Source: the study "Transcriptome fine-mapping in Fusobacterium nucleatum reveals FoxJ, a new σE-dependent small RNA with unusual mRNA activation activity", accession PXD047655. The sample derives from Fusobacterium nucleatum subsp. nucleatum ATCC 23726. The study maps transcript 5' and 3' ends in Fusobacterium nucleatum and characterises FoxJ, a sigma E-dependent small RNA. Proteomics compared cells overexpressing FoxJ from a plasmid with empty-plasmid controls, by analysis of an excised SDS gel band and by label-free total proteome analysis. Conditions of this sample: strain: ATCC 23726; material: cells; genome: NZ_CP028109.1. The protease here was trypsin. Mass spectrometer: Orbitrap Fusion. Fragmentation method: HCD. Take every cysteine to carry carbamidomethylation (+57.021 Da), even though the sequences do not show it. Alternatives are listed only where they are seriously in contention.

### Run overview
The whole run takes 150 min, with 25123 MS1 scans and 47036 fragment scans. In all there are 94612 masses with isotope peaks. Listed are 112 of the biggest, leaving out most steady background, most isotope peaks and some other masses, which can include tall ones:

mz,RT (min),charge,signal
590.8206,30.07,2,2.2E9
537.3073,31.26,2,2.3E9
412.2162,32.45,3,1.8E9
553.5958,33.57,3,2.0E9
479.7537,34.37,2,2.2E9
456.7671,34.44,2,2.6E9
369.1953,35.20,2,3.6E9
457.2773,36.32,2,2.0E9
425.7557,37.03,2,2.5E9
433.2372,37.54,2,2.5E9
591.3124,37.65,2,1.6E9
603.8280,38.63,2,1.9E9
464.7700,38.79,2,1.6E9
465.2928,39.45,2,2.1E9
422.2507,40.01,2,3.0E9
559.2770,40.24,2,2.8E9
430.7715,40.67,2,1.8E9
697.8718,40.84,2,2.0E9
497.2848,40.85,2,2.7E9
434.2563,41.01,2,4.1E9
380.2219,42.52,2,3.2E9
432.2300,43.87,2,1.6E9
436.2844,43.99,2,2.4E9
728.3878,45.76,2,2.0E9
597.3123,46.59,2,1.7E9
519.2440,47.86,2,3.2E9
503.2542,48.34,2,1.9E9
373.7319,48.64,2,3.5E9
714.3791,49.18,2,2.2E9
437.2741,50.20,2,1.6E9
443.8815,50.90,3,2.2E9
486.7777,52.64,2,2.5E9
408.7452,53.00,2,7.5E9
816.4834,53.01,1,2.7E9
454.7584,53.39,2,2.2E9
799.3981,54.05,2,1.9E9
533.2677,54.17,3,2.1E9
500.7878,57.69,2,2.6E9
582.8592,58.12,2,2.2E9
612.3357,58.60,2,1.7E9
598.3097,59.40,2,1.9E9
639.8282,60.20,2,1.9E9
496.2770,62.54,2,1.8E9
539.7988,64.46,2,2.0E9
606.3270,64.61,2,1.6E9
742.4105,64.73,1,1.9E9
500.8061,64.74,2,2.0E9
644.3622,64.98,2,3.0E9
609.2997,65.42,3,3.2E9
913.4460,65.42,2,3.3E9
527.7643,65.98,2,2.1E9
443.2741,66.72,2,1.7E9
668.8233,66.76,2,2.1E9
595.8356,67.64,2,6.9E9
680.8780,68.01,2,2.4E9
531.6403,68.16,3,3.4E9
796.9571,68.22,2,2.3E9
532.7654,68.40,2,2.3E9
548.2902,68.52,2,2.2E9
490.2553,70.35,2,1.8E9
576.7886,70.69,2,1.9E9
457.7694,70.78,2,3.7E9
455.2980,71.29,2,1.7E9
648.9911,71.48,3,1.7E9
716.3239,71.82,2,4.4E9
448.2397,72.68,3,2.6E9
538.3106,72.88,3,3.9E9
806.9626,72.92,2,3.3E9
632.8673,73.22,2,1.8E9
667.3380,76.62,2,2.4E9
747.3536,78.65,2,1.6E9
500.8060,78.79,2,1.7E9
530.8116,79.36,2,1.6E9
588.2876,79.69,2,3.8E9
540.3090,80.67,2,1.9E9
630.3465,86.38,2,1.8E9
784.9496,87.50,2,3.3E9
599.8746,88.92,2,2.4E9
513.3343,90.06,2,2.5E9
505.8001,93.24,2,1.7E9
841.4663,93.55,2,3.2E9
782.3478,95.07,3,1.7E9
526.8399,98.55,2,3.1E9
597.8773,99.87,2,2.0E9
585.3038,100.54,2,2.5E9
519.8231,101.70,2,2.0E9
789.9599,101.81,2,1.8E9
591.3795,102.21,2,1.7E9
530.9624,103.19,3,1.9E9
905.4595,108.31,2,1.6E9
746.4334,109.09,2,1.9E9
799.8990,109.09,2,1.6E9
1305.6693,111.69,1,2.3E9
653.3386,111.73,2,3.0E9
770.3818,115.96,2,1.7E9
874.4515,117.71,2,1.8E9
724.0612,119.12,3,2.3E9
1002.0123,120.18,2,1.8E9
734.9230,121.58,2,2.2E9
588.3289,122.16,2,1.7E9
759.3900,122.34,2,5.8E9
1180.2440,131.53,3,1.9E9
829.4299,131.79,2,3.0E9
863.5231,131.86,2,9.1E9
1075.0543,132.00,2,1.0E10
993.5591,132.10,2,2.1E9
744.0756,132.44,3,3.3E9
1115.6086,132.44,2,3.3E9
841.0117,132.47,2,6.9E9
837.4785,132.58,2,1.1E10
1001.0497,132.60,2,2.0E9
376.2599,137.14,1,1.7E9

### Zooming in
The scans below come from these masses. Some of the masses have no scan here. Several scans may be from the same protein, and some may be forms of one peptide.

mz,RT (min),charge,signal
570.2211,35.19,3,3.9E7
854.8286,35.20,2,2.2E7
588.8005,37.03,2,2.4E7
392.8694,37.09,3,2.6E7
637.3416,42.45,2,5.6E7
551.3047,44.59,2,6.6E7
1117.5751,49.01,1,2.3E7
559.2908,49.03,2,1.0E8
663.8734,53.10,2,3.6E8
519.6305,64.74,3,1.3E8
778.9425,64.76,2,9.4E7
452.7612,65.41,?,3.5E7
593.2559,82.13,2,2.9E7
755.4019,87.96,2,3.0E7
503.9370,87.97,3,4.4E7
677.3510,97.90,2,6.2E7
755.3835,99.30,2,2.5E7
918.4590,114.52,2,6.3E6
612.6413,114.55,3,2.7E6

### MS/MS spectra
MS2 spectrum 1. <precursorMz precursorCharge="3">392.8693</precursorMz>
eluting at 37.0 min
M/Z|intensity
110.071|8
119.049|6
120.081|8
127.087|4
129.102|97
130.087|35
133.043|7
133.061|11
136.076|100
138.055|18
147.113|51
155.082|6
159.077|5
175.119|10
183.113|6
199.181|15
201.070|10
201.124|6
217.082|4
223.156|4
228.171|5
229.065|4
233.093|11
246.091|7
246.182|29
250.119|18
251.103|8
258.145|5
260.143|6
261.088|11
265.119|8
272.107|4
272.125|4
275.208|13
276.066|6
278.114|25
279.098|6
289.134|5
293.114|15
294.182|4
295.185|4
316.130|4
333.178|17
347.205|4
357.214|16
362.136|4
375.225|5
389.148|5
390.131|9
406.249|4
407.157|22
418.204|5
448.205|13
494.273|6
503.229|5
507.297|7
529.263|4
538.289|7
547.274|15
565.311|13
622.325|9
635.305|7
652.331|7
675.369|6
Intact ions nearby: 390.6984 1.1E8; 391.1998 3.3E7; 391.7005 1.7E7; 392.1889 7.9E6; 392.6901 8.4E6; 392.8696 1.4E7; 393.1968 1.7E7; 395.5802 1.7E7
Annotated peaks: y(1)+ = 147.113, y(3)+ = 333.178, y(4)+ = 448.205, y(5)+ = 547.274, y(6)+ = 675.369, y(7)++ = 418.204, y(1)-H2O+ = 129.102, y(1)-NH3+ = 130.087, y(2)-H2O+ = 258.145, y(5)-H2O+ = 529.263, a(2)+ = 199.181, int. VDG = 272.125, int. LDC = 389.148, int. DCKV = 503.229, C(cam) immonium = 133.043
Top candidate: LLDCKVDGEK (prob. 99%)

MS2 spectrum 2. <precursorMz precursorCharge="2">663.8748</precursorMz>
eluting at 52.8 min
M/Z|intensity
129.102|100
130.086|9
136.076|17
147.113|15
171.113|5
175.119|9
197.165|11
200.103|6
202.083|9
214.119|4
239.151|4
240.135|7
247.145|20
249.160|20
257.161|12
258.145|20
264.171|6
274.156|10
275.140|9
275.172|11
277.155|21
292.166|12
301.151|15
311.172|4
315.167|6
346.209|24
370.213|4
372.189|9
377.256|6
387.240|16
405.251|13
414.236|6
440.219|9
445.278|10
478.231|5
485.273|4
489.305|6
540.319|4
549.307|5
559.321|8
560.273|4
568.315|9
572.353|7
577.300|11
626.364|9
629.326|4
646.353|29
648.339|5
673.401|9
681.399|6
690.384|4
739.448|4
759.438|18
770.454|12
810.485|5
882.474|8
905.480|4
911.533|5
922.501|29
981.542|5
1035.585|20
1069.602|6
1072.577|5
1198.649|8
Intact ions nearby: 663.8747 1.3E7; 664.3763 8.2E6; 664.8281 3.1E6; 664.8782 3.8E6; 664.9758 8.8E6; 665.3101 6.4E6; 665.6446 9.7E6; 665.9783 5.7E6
Annotated peaks: y(1)+ = 147.113, y(2)+ = 275.172, y(3)+ = 346.209, y(4)+ = 445.278, y(5)+ = 559.321, y(6)+ = 646.353, y(7)+ = 759.438, y(8)+ = 922.501, y(9)+ = 1035.585, y(10)+ = 1198.649, b(2)+ = 292.166, b(3)+ = 405.251, b(4)+ = 568.315, b(5)+ = 681.399, b(7)+ = 882.474, b(8)+ = 981.542, y(1)-H2O+ = 129.102, y(1)-NH3+ = 130.086, y(2)-H2O+ = 257.161, y(2)-NH3+ = 258.145, y(6)-NH3+ = 629.326, y(6)-NH3++ = 315.167, y(8)-NH3+ = 905.480, b(2)-H2O+ = 274.156, b(2)-NH3+ = 275.140, b(3)-H2O+ = 387.240, a(2)+ = 264.171, a(3)+ = 377.256, a(4)+ = 540.319, int. VA = 171.113, int. AQ = 200.103, int. SN = 202.083, int. NV = 214.119, int. YI-CO = 249.160, int. YI = 277.155, int. SNV = 301.151, int. SNVA = 372.189, int. ISNV = 414.236, int. YIY = 440.219, int. YISN = 478.231, Y immonium = 136.076
Top candidate: KYIYISNVAQK (prob. 99%)

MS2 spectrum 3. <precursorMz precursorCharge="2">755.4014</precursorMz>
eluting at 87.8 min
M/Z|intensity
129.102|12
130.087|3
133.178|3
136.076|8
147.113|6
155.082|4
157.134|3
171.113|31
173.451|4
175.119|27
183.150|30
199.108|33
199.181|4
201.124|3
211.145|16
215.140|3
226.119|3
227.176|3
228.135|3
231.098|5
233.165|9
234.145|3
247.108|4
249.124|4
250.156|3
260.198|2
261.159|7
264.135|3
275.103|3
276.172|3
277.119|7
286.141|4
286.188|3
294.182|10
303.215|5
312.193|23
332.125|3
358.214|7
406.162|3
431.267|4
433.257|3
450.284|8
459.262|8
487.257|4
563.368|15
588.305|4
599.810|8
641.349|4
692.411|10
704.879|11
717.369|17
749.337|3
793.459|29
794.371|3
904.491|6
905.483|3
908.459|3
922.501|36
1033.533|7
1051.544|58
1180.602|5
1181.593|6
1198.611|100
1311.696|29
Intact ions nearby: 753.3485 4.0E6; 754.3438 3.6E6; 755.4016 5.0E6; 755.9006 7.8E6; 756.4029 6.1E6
Annotated peaks: y(1)+ = 175.119, y(2)+ = 303.215, y(3)+ = 450.284, y(4)+ = 563.368, y(5)+ = 692.411, y(6)+ = 793.459, y(7)+ = 922.501, y(8)+ = 1051.544, y(9)+ = 1198.611, y(9)++ = 599.810, y(10)+ = 1311.696, y(11)++ = 704.879, b(2)+ = 199.108, b(3)+ = 312.193, b(4)+ = 459.262, b(5)+ = 588.305, y(2)-NH3+ = 286.188, y(3)-NH3+ = 433.257, y(7)-H2O+ = 904.491, y(7)-NH3+ = 905.483, y(8)-H2O+ = 1033.533, y(9)-H2O+ = 1180.602, y(9)-NH3+ = 1181.593, b(3)-H2O+ = 294.182, a(2)+ = 171.113, a(4)+ = 431.267, int. PI-CO = 183.150, int. PI = 211.145, int. ET = 231.098, int. IF-CO = 233.165, int. FE-CO = 249.124, int. IF = 261.159, int. FK = 276.172, int. FE = 277.119, int. PIF = 358.214, int. FEE = 406.162, int. PIFE = 487.257
Top candidate: TPIFEETELFKR (prob. 99%)

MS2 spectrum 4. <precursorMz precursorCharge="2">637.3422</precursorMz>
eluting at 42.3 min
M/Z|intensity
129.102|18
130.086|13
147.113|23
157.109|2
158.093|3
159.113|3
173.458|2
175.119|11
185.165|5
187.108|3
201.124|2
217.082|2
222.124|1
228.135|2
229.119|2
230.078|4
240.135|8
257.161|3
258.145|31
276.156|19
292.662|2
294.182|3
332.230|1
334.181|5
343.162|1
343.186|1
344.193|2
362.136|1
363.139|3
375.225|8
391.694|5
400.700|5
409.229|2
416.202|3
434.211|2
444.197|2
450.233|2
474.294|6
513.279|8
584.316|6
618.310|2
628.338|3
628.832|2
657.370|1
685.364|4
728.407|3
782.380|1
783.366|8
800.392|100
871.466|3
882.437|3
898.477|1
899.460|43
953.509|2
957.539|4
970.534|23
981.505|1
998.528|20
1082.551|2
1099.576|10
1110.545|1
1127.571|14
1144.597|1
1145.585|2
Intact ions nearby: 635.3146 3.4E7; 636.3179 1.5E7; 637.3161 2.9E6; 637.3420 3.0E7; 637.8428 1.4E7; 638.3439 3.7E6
Annotated peaks: y(1)+ = 147.113, y(2)+ = 276.156, y(3)+ = 375.225, y(4)+ = 474.294, b(5)+ = 513.279, b(6)+ = 584.316, b(6)++ = 292.662, b(7)+ = 685.364, b(7)++ = 343.186, b(8)+ = 800.392, b(8)++ = 400.700, b(9)+ = 899.460, b(9)++ = 450.233, b(10)+ = 998.528, b(11)+ = 1127.571, y(1)-H2O+ = 129.102, y(1)-NH3+ = 130.086, y(2)-H2O+ = 258.145, b(7)-H2O++ = 334.181, b(8)-H2O+ = 782.380, b(8)-NH3+ = 783.366, b(8)-H2O++ = 391.694, b(9)-NH3+ = 882.437, b(10)-NH3+ = 981.505, b(11)-NH3+ = 1110.545, a(7)+ = 657.370, a(9)+ = 871.466, a(10)+ = 970.534, a(11)+ = 1099.576, precursor-H2O++ = 628.338, precursor-NH3++ = 628.832, int. VE-CO = 201.124, int. TD = 217.082, int. GIG = 228.135, int. VE = 229.119
Top candidate: RGIGEATDVVEK (prob. 99%)

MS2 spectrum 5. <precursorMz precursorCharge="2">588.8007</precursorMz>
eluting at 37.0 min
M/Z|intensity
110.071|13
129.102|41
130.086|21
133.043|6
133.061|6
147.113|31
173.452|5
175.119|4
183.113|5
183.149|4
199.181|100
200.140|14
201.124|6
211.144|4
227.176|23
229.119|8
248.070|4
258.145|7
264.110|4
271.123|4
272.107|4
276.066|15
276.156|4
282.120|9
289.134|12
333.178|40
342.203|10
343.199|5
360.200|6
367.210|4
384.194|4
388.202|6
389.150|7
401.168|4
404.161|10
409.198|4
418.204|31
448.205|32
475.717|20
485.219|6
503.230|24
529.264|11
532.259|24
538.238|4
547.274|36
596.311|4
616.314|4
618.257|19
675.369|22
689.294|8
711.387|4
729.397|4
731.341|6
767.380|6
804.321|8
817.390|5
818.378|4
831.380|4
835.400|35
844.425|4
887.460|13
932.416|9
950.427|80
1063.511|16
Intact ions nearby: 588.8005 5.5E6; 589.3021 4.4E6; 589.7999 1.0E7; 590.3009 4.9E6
Same neutral mass as scan 1, at another charge and at about the same time. The peaks in common include that scan's y(1)+, y(3)+, y(4)+, y(5)+, y(6)+ and y(7)++.
Annotated peaks: y(1)+ = 147.113, y(2)+ = 276.156, y(3)+ = 333.178, y(4)+ = 448.205, y(5)+ = 547.274, y(6)+ = 675.369, y(7)+ = 835.400, y(7)++ = 418.204, y(8)+ = 950.427, y(8)++ = 475.717, y(9)+ = 1063.511, y(9)++ = 532.259, b(2)+ = 227.176, b(3)+ = 342.203, b(6)+ = 729.397, b(7)+ = 844.425, y(1)-H2O+ = 129.102, y(1)-NH3+ = 130.086, y(2)-H2O+ = 258.145, y(5)-H2O+ = 529.264, y(7)-H2O+ = 817.390, y(7)-NH3+ = 818.378, y(7)-H2O++ = 409.198, y(8)-H2O+ = 932.416, b(6)-H2O+ = 711.387, a(2)+ = 199.181, int. LD-CO = 201.124, int. LD = 229.119, int. DC-CO = 248.070, int. DC = 276.066, int. CK = 289.134, int. KVD = 343.199, int. CKV = 388.202, int. LDC = 389.150, int. VDGE = 401.168, int. DCK = 404.161, int. DCKV = 503.230, C(cam) immonium = 133.043
Top candidate: LLDCKVDGEK (prob. 99%)

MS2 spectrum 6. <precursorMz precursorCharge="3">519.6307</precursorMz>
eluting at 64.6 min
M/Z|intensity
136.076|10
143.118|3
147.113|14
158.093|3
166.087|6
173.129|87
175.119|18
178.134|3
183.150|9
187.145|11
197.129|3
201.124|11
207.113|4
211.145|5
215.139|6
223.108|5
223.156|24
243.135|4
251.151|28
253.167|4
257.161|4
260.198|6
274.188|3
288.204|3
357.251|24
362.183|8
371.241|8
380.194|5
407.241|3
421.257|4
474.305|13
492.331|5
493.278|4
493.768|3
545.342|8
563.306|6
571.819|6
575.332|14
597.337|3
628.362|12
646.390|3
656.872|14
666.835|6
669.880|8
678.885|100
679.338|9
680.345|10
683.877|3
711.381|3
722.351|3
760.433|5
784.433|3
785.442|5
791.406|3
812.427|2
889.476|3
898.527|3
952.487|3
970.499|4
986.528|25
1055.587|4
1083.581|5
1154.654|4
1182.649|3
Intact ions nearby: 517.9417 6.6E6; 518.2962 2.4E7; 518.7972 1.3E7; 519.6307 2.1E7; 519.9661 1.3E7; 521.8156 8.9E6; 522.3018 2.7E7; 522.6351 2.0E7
Annotated peaks: y(1)+ = 175.119, y(2)+ = 274.188, y(4)+ = 474.305, y(5)+ = 545.342, y(6)+ = 646.390, y(7)+ = 760.433, y(8)+ = 889.476, y(9)+ = 986.528, y(9)++ = 493.768, y(10)++ = 571.819, y(11)++ = 628.362, y(12)++ = 678.885, b(2)+ = 201.124, b(10)+ = 1083.581, y(1)-NH3+ = 158.093, y(2)-NH3+ = 257.161, y(10)-NH3++ = 563.306, y(12)-H2O++ = 669.880, a(2)+ = 173.129, a(10)+ = 1055.587, int. IT-CO = 187.145, int. IT-H2O = 197.129, int. IT = 215.139, int. TLR = 371.241
Top candidate: SITLRPENTASLVR (prob. 99%)
Probable co-eluting peptide: HLELADPLK/2 at m/z 518.30, with y(1)+ = 147.113, b(2)+ = 251.151, y(2)+ = 260.198, y(3)+ = 357.251, b(3)+ = 380.194, b(4)+ = 493.278, b(6)+ = 679.338, y(7)+ = 785.442, y(8)+ = 898.527

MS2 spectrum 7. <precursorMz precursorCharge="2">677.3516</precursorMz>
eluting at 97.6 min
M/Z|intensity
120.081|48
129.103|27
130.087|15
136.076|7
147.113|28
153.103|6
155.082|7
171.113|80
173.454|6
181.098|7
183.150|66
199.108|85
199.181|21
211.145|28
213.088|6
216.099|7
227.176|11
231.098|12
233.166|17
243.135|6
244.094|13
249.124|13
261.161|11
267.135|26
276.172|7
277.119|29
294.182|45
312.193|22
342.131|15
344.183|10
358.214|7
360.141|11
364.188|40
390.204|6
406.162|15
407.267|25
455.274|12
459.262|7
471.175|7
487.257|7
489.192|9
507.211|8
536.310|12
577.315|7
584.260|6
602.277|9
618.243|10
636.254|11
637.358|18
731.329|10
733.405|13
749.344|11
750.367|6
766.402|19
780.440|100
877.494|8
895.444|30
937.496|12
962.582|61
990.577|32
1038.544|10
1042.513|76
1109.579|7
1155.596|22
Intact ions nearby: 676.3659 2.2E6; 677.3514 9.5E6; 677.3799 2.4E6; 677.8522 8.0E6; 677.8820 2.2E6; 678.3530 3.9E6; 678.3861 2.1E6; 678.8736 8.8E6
Relative to scan 3, this peptide measures about 156.10 Da lighter. Shared peaks include scan 3's b(2)+, b(3)+ and b(4)+. Shifted by that mass: scan 3's y(2)+ to 147.113 (y(1)+ here), y(3)+ to 294.182 (y(2)+ here), y(4)+ to 407.267 (y(3)+ here), y(5)+ to 536.310 (y(4)+ here), y(6)+ to 637.358 (y(5)+ here).
Annotated peaks: y(1)+ = 147.113, y(2)+ = 294.182, y(3)+ = 407.267, y(4)+ = 536.310, y(5)+ = 637.358, y(6)+ = 766.402, y(7)+ = 895.444, y(8)+ = 1042.513, y(9)+ = 1155.596, b(2)+ = 199.108, b(3)+ = 312.193, b(4)+ = 459.262, y(1)-H2O+ = 129.103, y(1)-NH3+ = 130.087, y(2)-H2O+ = 276.172, b(2)-H2O+ = 181.098, a(2)+ = 171.113, int. PI-CO = 183.150, int. PI = 211.145, int. ET-H2O = 213.088, int. ET = 231.098, int. IF-CO = 233.166, int. EL = 243.135, int. FE-CO = 249.124, int. IF = 261.161, int. FE = 277.119, int. EET-H2O = 342.131, int. TEL = 344.183, int. PIF = 358.214, int. EET = 360.141, int. IFE = 390.204, int. FEE = 406.162, int. PIFE = 487.257, int. FEET = 507.211, F immonium = 120.081
Top candidate: TPIFEETELFK (prob. 99%)

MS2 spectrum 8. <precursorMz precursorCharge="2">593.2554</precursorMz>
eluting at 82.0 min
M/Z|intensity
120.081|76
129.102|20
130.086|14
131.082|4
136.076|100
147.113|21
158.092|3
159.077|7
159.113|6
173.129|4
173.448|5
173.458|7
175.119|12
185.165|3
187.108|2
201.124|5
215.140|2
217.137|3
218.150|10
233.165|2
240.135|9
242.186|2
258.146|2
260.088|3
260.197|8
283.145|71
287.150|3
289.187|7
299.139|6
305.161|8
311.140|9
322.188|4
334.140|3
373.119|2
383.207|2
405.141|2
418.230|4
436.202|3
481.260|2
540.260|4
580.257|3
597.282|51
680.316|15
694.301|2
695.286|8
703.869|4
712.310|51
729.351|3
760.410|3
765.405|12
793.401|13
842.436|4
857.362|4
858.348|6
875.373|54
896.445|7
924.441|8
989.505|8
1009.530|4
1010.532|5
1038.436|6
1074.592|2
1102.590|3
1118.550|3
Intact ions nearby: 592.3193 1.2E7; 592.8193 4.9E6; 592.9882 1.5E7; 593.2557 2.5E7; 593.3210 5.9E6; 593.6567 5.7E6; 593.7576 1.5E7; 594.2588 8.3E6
Annotated peaks: y(1)+ = 175.119, y(2)+ = 322.188, y(4)+ = 540.260, y(5)+ = 597.282, y(6)+ = 712.310, y(7)+ = 875.373, y(8)+ = 1038.436, b(2)+ = 311.140, y(1)-NH3+ = 158.092, y(2)-NH3+ = 305.161, y(3)-NH3+ = 436.202, y(5)-NH3+ = 580.257, y(6)-H2O+ = 694.301, y(6)-NH3+ = 695.286, y(7)-H2O+ = 857.362, y(7)-NH3+ = 858.348, a(2)+ = 283.145, int. N[Deamidated]GS = 260.088, F immonium = 120.081, Y immonium = 136.076
Top candidate: FYYN[Deamidated]GSMFR (prob. 99%)

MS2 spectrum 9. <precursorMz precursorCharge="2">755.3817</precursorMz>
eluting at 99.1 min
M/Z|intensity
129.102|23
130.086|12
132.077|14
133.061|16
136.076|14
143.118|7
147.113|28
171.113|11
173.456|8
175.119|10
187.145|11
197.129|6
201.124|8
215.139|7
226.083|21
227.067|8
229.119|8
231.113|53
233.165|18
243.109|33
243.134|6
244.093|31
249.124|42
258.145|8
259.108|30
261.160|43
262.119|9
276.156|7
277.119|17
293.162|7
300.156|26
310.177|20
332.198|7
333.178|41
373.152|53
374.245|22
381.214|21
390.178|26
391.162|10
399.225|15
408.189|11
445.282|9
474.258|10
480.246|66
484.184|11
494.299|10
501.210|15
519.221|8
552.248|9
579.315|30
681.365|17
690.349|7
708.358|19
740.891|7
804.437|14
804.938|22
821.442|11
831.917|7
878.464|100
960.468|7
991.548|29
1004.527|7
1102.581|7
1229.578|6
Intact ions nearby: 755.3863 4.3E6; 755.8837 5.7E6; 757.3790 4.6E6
Annotated peaks: y(1)+ = 147.113, y(2)+ = 276.156, y(3)+ = 333.178, y(4)+ = 480.246, y(5)+ = 579.315, y(6)+ = 708.358, y(7)+ = 821.442, y(8)+ = 878.464, y(9)+ = 991.548, b(2)+ = 277.119, b(3)+ = 391.162, b(4)+ = 519.221, y(1)-H2O+ = 129.102, y(1)-NH3+ = 130.086, y(2)-H2O+ = 258.145, y(6)-H2O+ = 690.349, y(10)-NH3+ = 1102.581, b(2)-H2O+ = 259.108, b(3)-H2O+ = 373.152, b(4)-H2O+ = 501.210, a(2)+ = 249.124, int. IG-CO = 143.118, int. IG = 171.113, int. EV-CO = 201.124, int. LE-CO = 215.139, int. EV = 229.119, int. NQ = 243.109, int. LE = 243.134, int. FN = 262.119, int. GLE = 300.156, int. FNQ = 390.178, int. GLEV = 399.225
Top candidate: EFNQIGLEVFGEK (prob. 99%)

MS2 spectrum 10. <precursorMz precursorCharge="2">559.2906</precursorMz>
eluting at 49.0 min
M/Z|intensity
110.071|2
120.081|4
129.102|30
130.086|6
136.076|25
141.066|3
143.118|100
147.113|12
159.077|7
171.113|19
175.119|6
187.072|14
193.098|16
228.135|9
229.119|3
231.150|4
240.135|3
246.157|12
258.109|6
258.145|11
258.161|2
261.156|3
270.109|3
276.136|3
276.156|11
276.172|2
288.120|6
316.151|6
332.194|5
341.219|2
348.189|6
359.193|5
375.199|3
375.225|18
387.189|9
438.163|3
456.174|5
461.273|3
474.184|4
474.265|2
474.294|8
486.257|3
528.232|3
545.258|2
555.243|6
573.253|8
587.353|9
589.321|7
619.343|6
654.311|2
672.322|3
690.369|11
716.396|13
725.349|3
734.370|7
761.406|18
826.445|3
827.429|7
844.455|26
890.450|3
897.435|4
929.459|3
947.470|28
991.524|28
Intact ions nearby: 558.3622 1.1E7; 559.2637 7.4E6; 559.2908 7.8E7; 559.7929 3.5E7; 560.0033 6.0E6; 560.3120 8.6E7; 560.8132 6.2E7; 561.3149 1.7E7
Relative to scan 4, this peptide measures about 156.10 Da lighter. Recurring here: scan 4's y(1)+, y(2)+, y(3)+ and y(4)+.
Annotated peaks: y(1)+ = 147.113, y(2)+ = 276.156, y(3)+ = 375.225, y(4)+ = 474.294, y(5)+ = 589.321, y(6)+ = 690.369, y(7)+ = 761.406, y(8)+ = 890.450, y(9)+ = 947.470, b(2)+ = 171.113, b(3)+ = 228.135, y(1)-H2O+ = 129.102, y(1)-NH3+ = 130.086, y(2)-H2O+ = 258.145, y(9)-H2O+ = 929.459, b(8)-H2O+ = 725.349, a(2)+ = 143.118, int. GE-CO = 159.077, int. GE = 187.072, int. VE = 229.119, int. GEA = 258.109, int. ATD-H2O = 270.109, int. ATD = 288.120, int. TDV = 316.151, int. ATDV = 387.189
Top candidate: GIGEATDVVEK (prob. 99%)
Probable co-eluting peptide: GYYDGTLSGGK/2 at m/z 559.26, with y(3)+ = 261.156, y(4)+ = 348.189, y(5)+ = 461.273, y(7)+ = 619.343, y(8)+ = 734.370, y(9)+ = 897.435

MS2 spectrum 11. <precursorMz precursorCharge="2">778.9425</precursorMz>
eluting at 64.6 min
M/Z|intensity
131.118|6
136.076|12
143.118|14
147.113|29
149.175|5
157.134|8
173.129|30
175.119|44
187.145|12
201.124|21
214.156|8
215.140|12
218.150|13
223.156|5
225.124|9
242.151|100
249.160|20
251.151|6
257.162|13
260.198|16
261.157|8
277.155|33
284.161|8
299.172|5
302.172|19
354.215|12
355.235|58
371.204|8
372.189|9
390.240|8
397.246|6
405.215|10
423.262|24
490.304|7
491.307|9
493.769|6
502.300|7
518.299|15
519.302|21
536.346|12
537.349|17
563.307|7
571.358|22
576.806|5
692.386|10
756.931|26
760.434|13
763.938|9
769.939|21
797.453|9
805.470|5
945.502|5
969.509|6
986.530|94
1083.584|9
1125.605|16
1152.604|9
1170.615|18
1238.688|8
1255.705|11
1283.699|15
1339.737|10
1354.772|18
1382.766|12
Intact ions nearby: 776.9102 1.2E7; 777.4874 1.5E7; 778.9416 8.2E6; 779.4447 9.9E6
Same neutral mass as scan 6, in a different charge state and at about the same time. Recurring here: that scan's b(2)+, b(10)+, y(1)+, y(7)+, y(9)+ and y(9)++.
Annotated peaks: y(1)+ = 175.119, y(7)+ = 760.434, y(9)+ = 986.530, y(9)++ = 493.769, y(11)+ = 1255.705, b(2)+ = 201.124, b(3)+ = 302.172, b(5)+ = 571.358, b(7)+ = 797.453, b(10)+ = 1083.584, b(11)+ = 1170.615, b(12)+ = 1283.699, b(13)+ = 1382.766, y(2)-NH3+ = 257.162, y(9)-NH3+ = 969.509, y(10)-NH3+ = 1125.605, y(10)-NH3++ = 563.307, y(11)-NH3+ = 1238.688, y(12)-NH3+ = 1339.737, b(3)-H2O+ = 284.161, b(4)-H2O+ = 397.246, b(11)-H2O+ = 1152.604, b(11)-H2O++ = 576.806, a(2)+ = 173.129, a(13)+ = 1354.772, precursor-H2O++ = 769.939, int. IT-CO = 187.145, int. IT = 215.140
Top candidate: SITLRPENTASLVR (prob. 99%)

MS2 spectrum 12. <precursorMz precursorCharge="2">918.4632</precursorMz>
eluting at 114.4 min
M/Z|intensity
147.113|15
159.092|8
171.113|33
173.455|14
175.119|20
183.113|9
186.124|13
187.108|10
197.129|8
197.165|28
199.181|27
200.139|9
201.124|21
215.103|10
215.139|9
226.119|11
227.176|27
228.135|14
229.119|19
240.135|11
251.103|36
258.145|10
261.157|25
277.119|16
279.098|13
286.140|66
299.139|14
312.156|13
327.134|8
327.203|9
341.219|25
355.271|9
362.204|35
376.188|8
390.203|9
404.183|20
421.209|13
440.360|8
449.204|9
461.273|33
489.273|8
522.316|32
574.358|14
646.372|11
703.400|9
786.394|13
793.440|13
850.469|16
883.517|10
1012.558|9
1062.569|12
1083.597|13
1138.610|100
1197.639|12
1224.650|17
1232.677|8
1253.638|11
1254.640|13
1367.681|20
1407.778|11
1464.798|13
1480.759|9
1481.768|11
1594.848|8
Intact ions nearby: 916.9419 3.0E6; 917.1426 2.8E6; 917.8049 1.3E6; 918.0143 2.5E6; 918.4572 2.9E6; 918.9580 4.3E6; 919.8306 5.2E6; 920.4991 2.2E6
Annotated peaks: y(1)+ = 147.113, y(2)+ = 261.157, y(3)+ = 362.204, y(4)+ = 461.273, y(5)+ = 574.358, y(6)+ = 703.400, y(7)+ = 850.469, y(11)+ = 1224.650, b(2)+ = 171.113, b(3)+ = 286.140, b(4)+ = 449.204, a(3)+ = 258.145, a(4)+ = 421.209, int. VFE = 376.188, int. FEI = 390.203, int. VFEI = 489.273
Top candidate: GLDYYSSTVFEIVTNK (prob. 90%)
Probable co-eluting peptide: KILLNDPTFFGAMLVR/2 at m/z 918.01, with y(1)+ = 175.119, b(3)+ = 355.271, y(6)+ = 646.372, y(7)+ = 793.440, y(10)+ = 1138.610, y(11)+ = 1253.638, y(12)+ = 1367.681, y(13)+ = 1480.759

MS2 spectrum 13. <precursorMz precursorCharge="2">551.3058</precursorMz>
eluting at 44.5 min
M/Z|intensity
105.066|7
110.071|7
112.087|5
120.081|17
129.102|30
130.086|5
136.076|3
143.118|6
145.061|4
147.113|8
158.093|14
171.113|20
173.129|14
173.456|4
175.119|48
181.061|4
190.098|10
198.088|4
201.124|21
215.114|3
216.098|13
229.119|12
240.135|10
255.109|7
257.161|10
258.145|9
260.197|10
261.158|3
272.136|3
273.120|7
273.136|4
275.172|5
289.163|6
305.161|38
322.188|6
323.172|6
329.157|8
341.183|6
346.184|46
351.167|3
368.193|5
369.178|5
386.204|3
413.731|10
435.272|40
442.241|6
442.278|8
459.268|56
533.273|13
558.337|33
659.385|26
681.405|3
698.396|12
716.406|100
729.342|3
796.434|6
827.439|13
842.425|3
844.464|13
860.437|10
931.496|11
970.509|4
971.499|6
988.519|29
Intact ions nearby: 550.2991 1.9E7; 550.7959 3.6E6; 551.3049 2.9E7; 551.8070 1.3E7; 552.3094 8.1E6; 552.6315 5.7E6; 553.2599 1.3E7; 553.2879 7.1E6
Annotated peaks: y(1)+ = 175.119, y(3)+ = 289.163, y(4)+ = 346.184, y(5)+ = 459.268, y(6)+ = 558.337, y(7)+ = 659.385, y(8)+ = 716.406, y(9)+ = 844.464, y(10)+ = 931.496, y(11)+ = 988.519, b(2)+ = 171.113, b(3)+ = 258.145, b(4)+ = 386.204, y(1)-NH3+ = 158.093, y(2)-NH3+ = 215.114, y(3)-NH3+ = 272.136, y(4)-NH3+ = 329.157, y(5)-NH3+ = 442.241, y(8)-H2O+ = 698.396, y(9)-NH3+ = 827.439, y(9)-H2O++ = 413.731, y(11)-H2O+ = 970.509, y(11)-NH3+ = 971.499, b(3)-H2O+ = 240.135, b(4)-H2O+ = 368.193, b(4)-NH3+ = 369.178, a(2)+ = 143.118, int. GS = 145.061, int. TV-CO = 173.129, int. SQ-H2O = 198.088, int. TV = 201.124, int. SQ = 216.098, int. GSQ-H2O = 255.109, int. GSQ = 273.120, R-NH3 immonium = 112.087
Top candidate: LGSQGTVLGGGR (prob. 99%)

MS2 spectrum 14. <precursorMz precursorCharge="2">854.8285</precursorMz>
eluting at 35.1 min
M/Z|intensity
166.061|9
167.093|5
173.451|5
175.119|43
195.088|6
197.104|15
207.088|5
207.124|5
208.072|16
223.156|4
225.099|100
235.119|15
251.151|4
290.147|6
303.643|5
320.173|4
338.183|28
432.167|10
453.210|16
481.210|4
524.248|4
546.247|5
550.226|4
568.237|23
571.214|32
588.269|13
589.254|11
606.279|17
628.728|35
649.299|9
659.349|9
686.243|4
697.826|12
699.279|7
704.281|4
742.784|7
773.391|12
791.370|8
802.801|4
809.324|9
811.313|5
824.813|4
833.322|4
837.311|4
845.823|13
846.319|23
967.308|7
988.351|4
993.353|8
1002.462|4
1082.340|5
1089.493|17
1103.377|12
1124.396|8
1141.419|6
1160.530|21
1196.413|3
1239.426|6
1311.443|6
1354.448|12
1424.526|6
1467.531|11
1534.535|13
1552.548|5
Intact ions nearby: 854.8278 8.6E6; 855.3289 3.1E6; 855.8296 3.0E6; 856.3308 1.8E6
Annotated peaks: y(1)+ = 175.119, y(2)+ = 290.147, y(4)+ = 606.279, y(8)+ = 1141.419, y(8)++ = 571.214, y(9)++ = 628.728, y(10)++ = 686.243, y(11)++ = 742.784, y(12)++ = 811.313, b(2)+ = 225.099, b(3)+ = 338.183, b(4)+ = 453.210, b(5)+ = 568.237, b(6)+ = 699.279, b(8)+ = 988.351, b(9)+ = 1103.377, b(12)+ = 1534.535, y(4)-H2O+ = 588.269, y(4)-NH3+ = 589.254, y(5)-NH3+ = 704.281, y(6)-NH3+ = 833.322, y(7)-NH3+ = 993.353, y(8)-NH3+ = 1124.396, y(9)-NH3+ = 1239.426, y(10)-NH3+ = 1354.448, y(11)-NH3+ = 1467.531, y(12)-NH3++ = 802.801, b(2)-H2O+ = 207.088, b(3)-H2O+ = 320.173, b(5)-H2O+ = 550.226, a(2)+ = 197.104, precursor-H2O++ = 845.823, precursor-NH3++ = 846.319, int. HL-CO = 223.156, int. HL = 251.151, int. DCR = 432.167
Top candidate: SHLDDMCEDCRDR (prob. 99%)

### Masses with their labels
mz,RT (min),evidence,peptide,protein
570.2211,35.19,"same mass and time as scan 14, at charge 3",SHLDDMCEDCRDR,hisS
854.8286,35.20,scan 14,SHLDDMCEDCRDR,hisS
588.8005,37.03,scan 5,LLDCKVDGEK,hisS
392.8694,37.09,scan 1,LLDCKVDGEK,hisS
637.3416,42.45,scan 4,RGIGEATDVVEK,hisS
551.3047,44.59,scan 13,LGSQGTVLGGGR,hisS
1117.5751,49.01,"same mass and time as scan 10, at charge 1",GIGEATDVVEK,hisS
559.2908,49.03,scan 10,GIGEATDVVEK,hisS
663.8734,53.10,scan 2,KYIYISNVAQK,hisS
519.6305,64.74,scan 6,SITLRPENTASLVR,hisS
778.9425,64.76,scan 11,SITLRPENTASLVR,hisS
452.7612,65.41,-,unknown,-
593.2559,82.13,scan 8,FYYN[Deamidated]GSMFR,hisS
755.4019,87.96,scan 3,TPIFEETELFKR,hisS
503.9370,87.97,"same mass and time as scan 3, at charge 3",TPIFEETELFKR,hisS
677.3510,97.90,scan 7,TPIFEETELFK,hisS
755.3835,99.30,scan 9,EFNQIGLEVFGEK,hisS
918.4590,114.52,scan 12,GLDYYSSTVFEIVTNK,hisS
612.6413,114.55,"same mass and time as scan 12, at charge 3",GLDYYSSTVFEIVTNK,hisS

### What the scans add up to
- Scans 1, 2, 3, 4, 5, 6, 7, 8, 9, 10, 11, 12, 13 and 14: 12 peptides of Histidine--tRNA ligase (hisS, Q8RGJ5). These scans cover residues 20-30, 42-64, 76-89, 105-113, 124-136, 186-198, 206-215 and 259-286 of its 413 residues.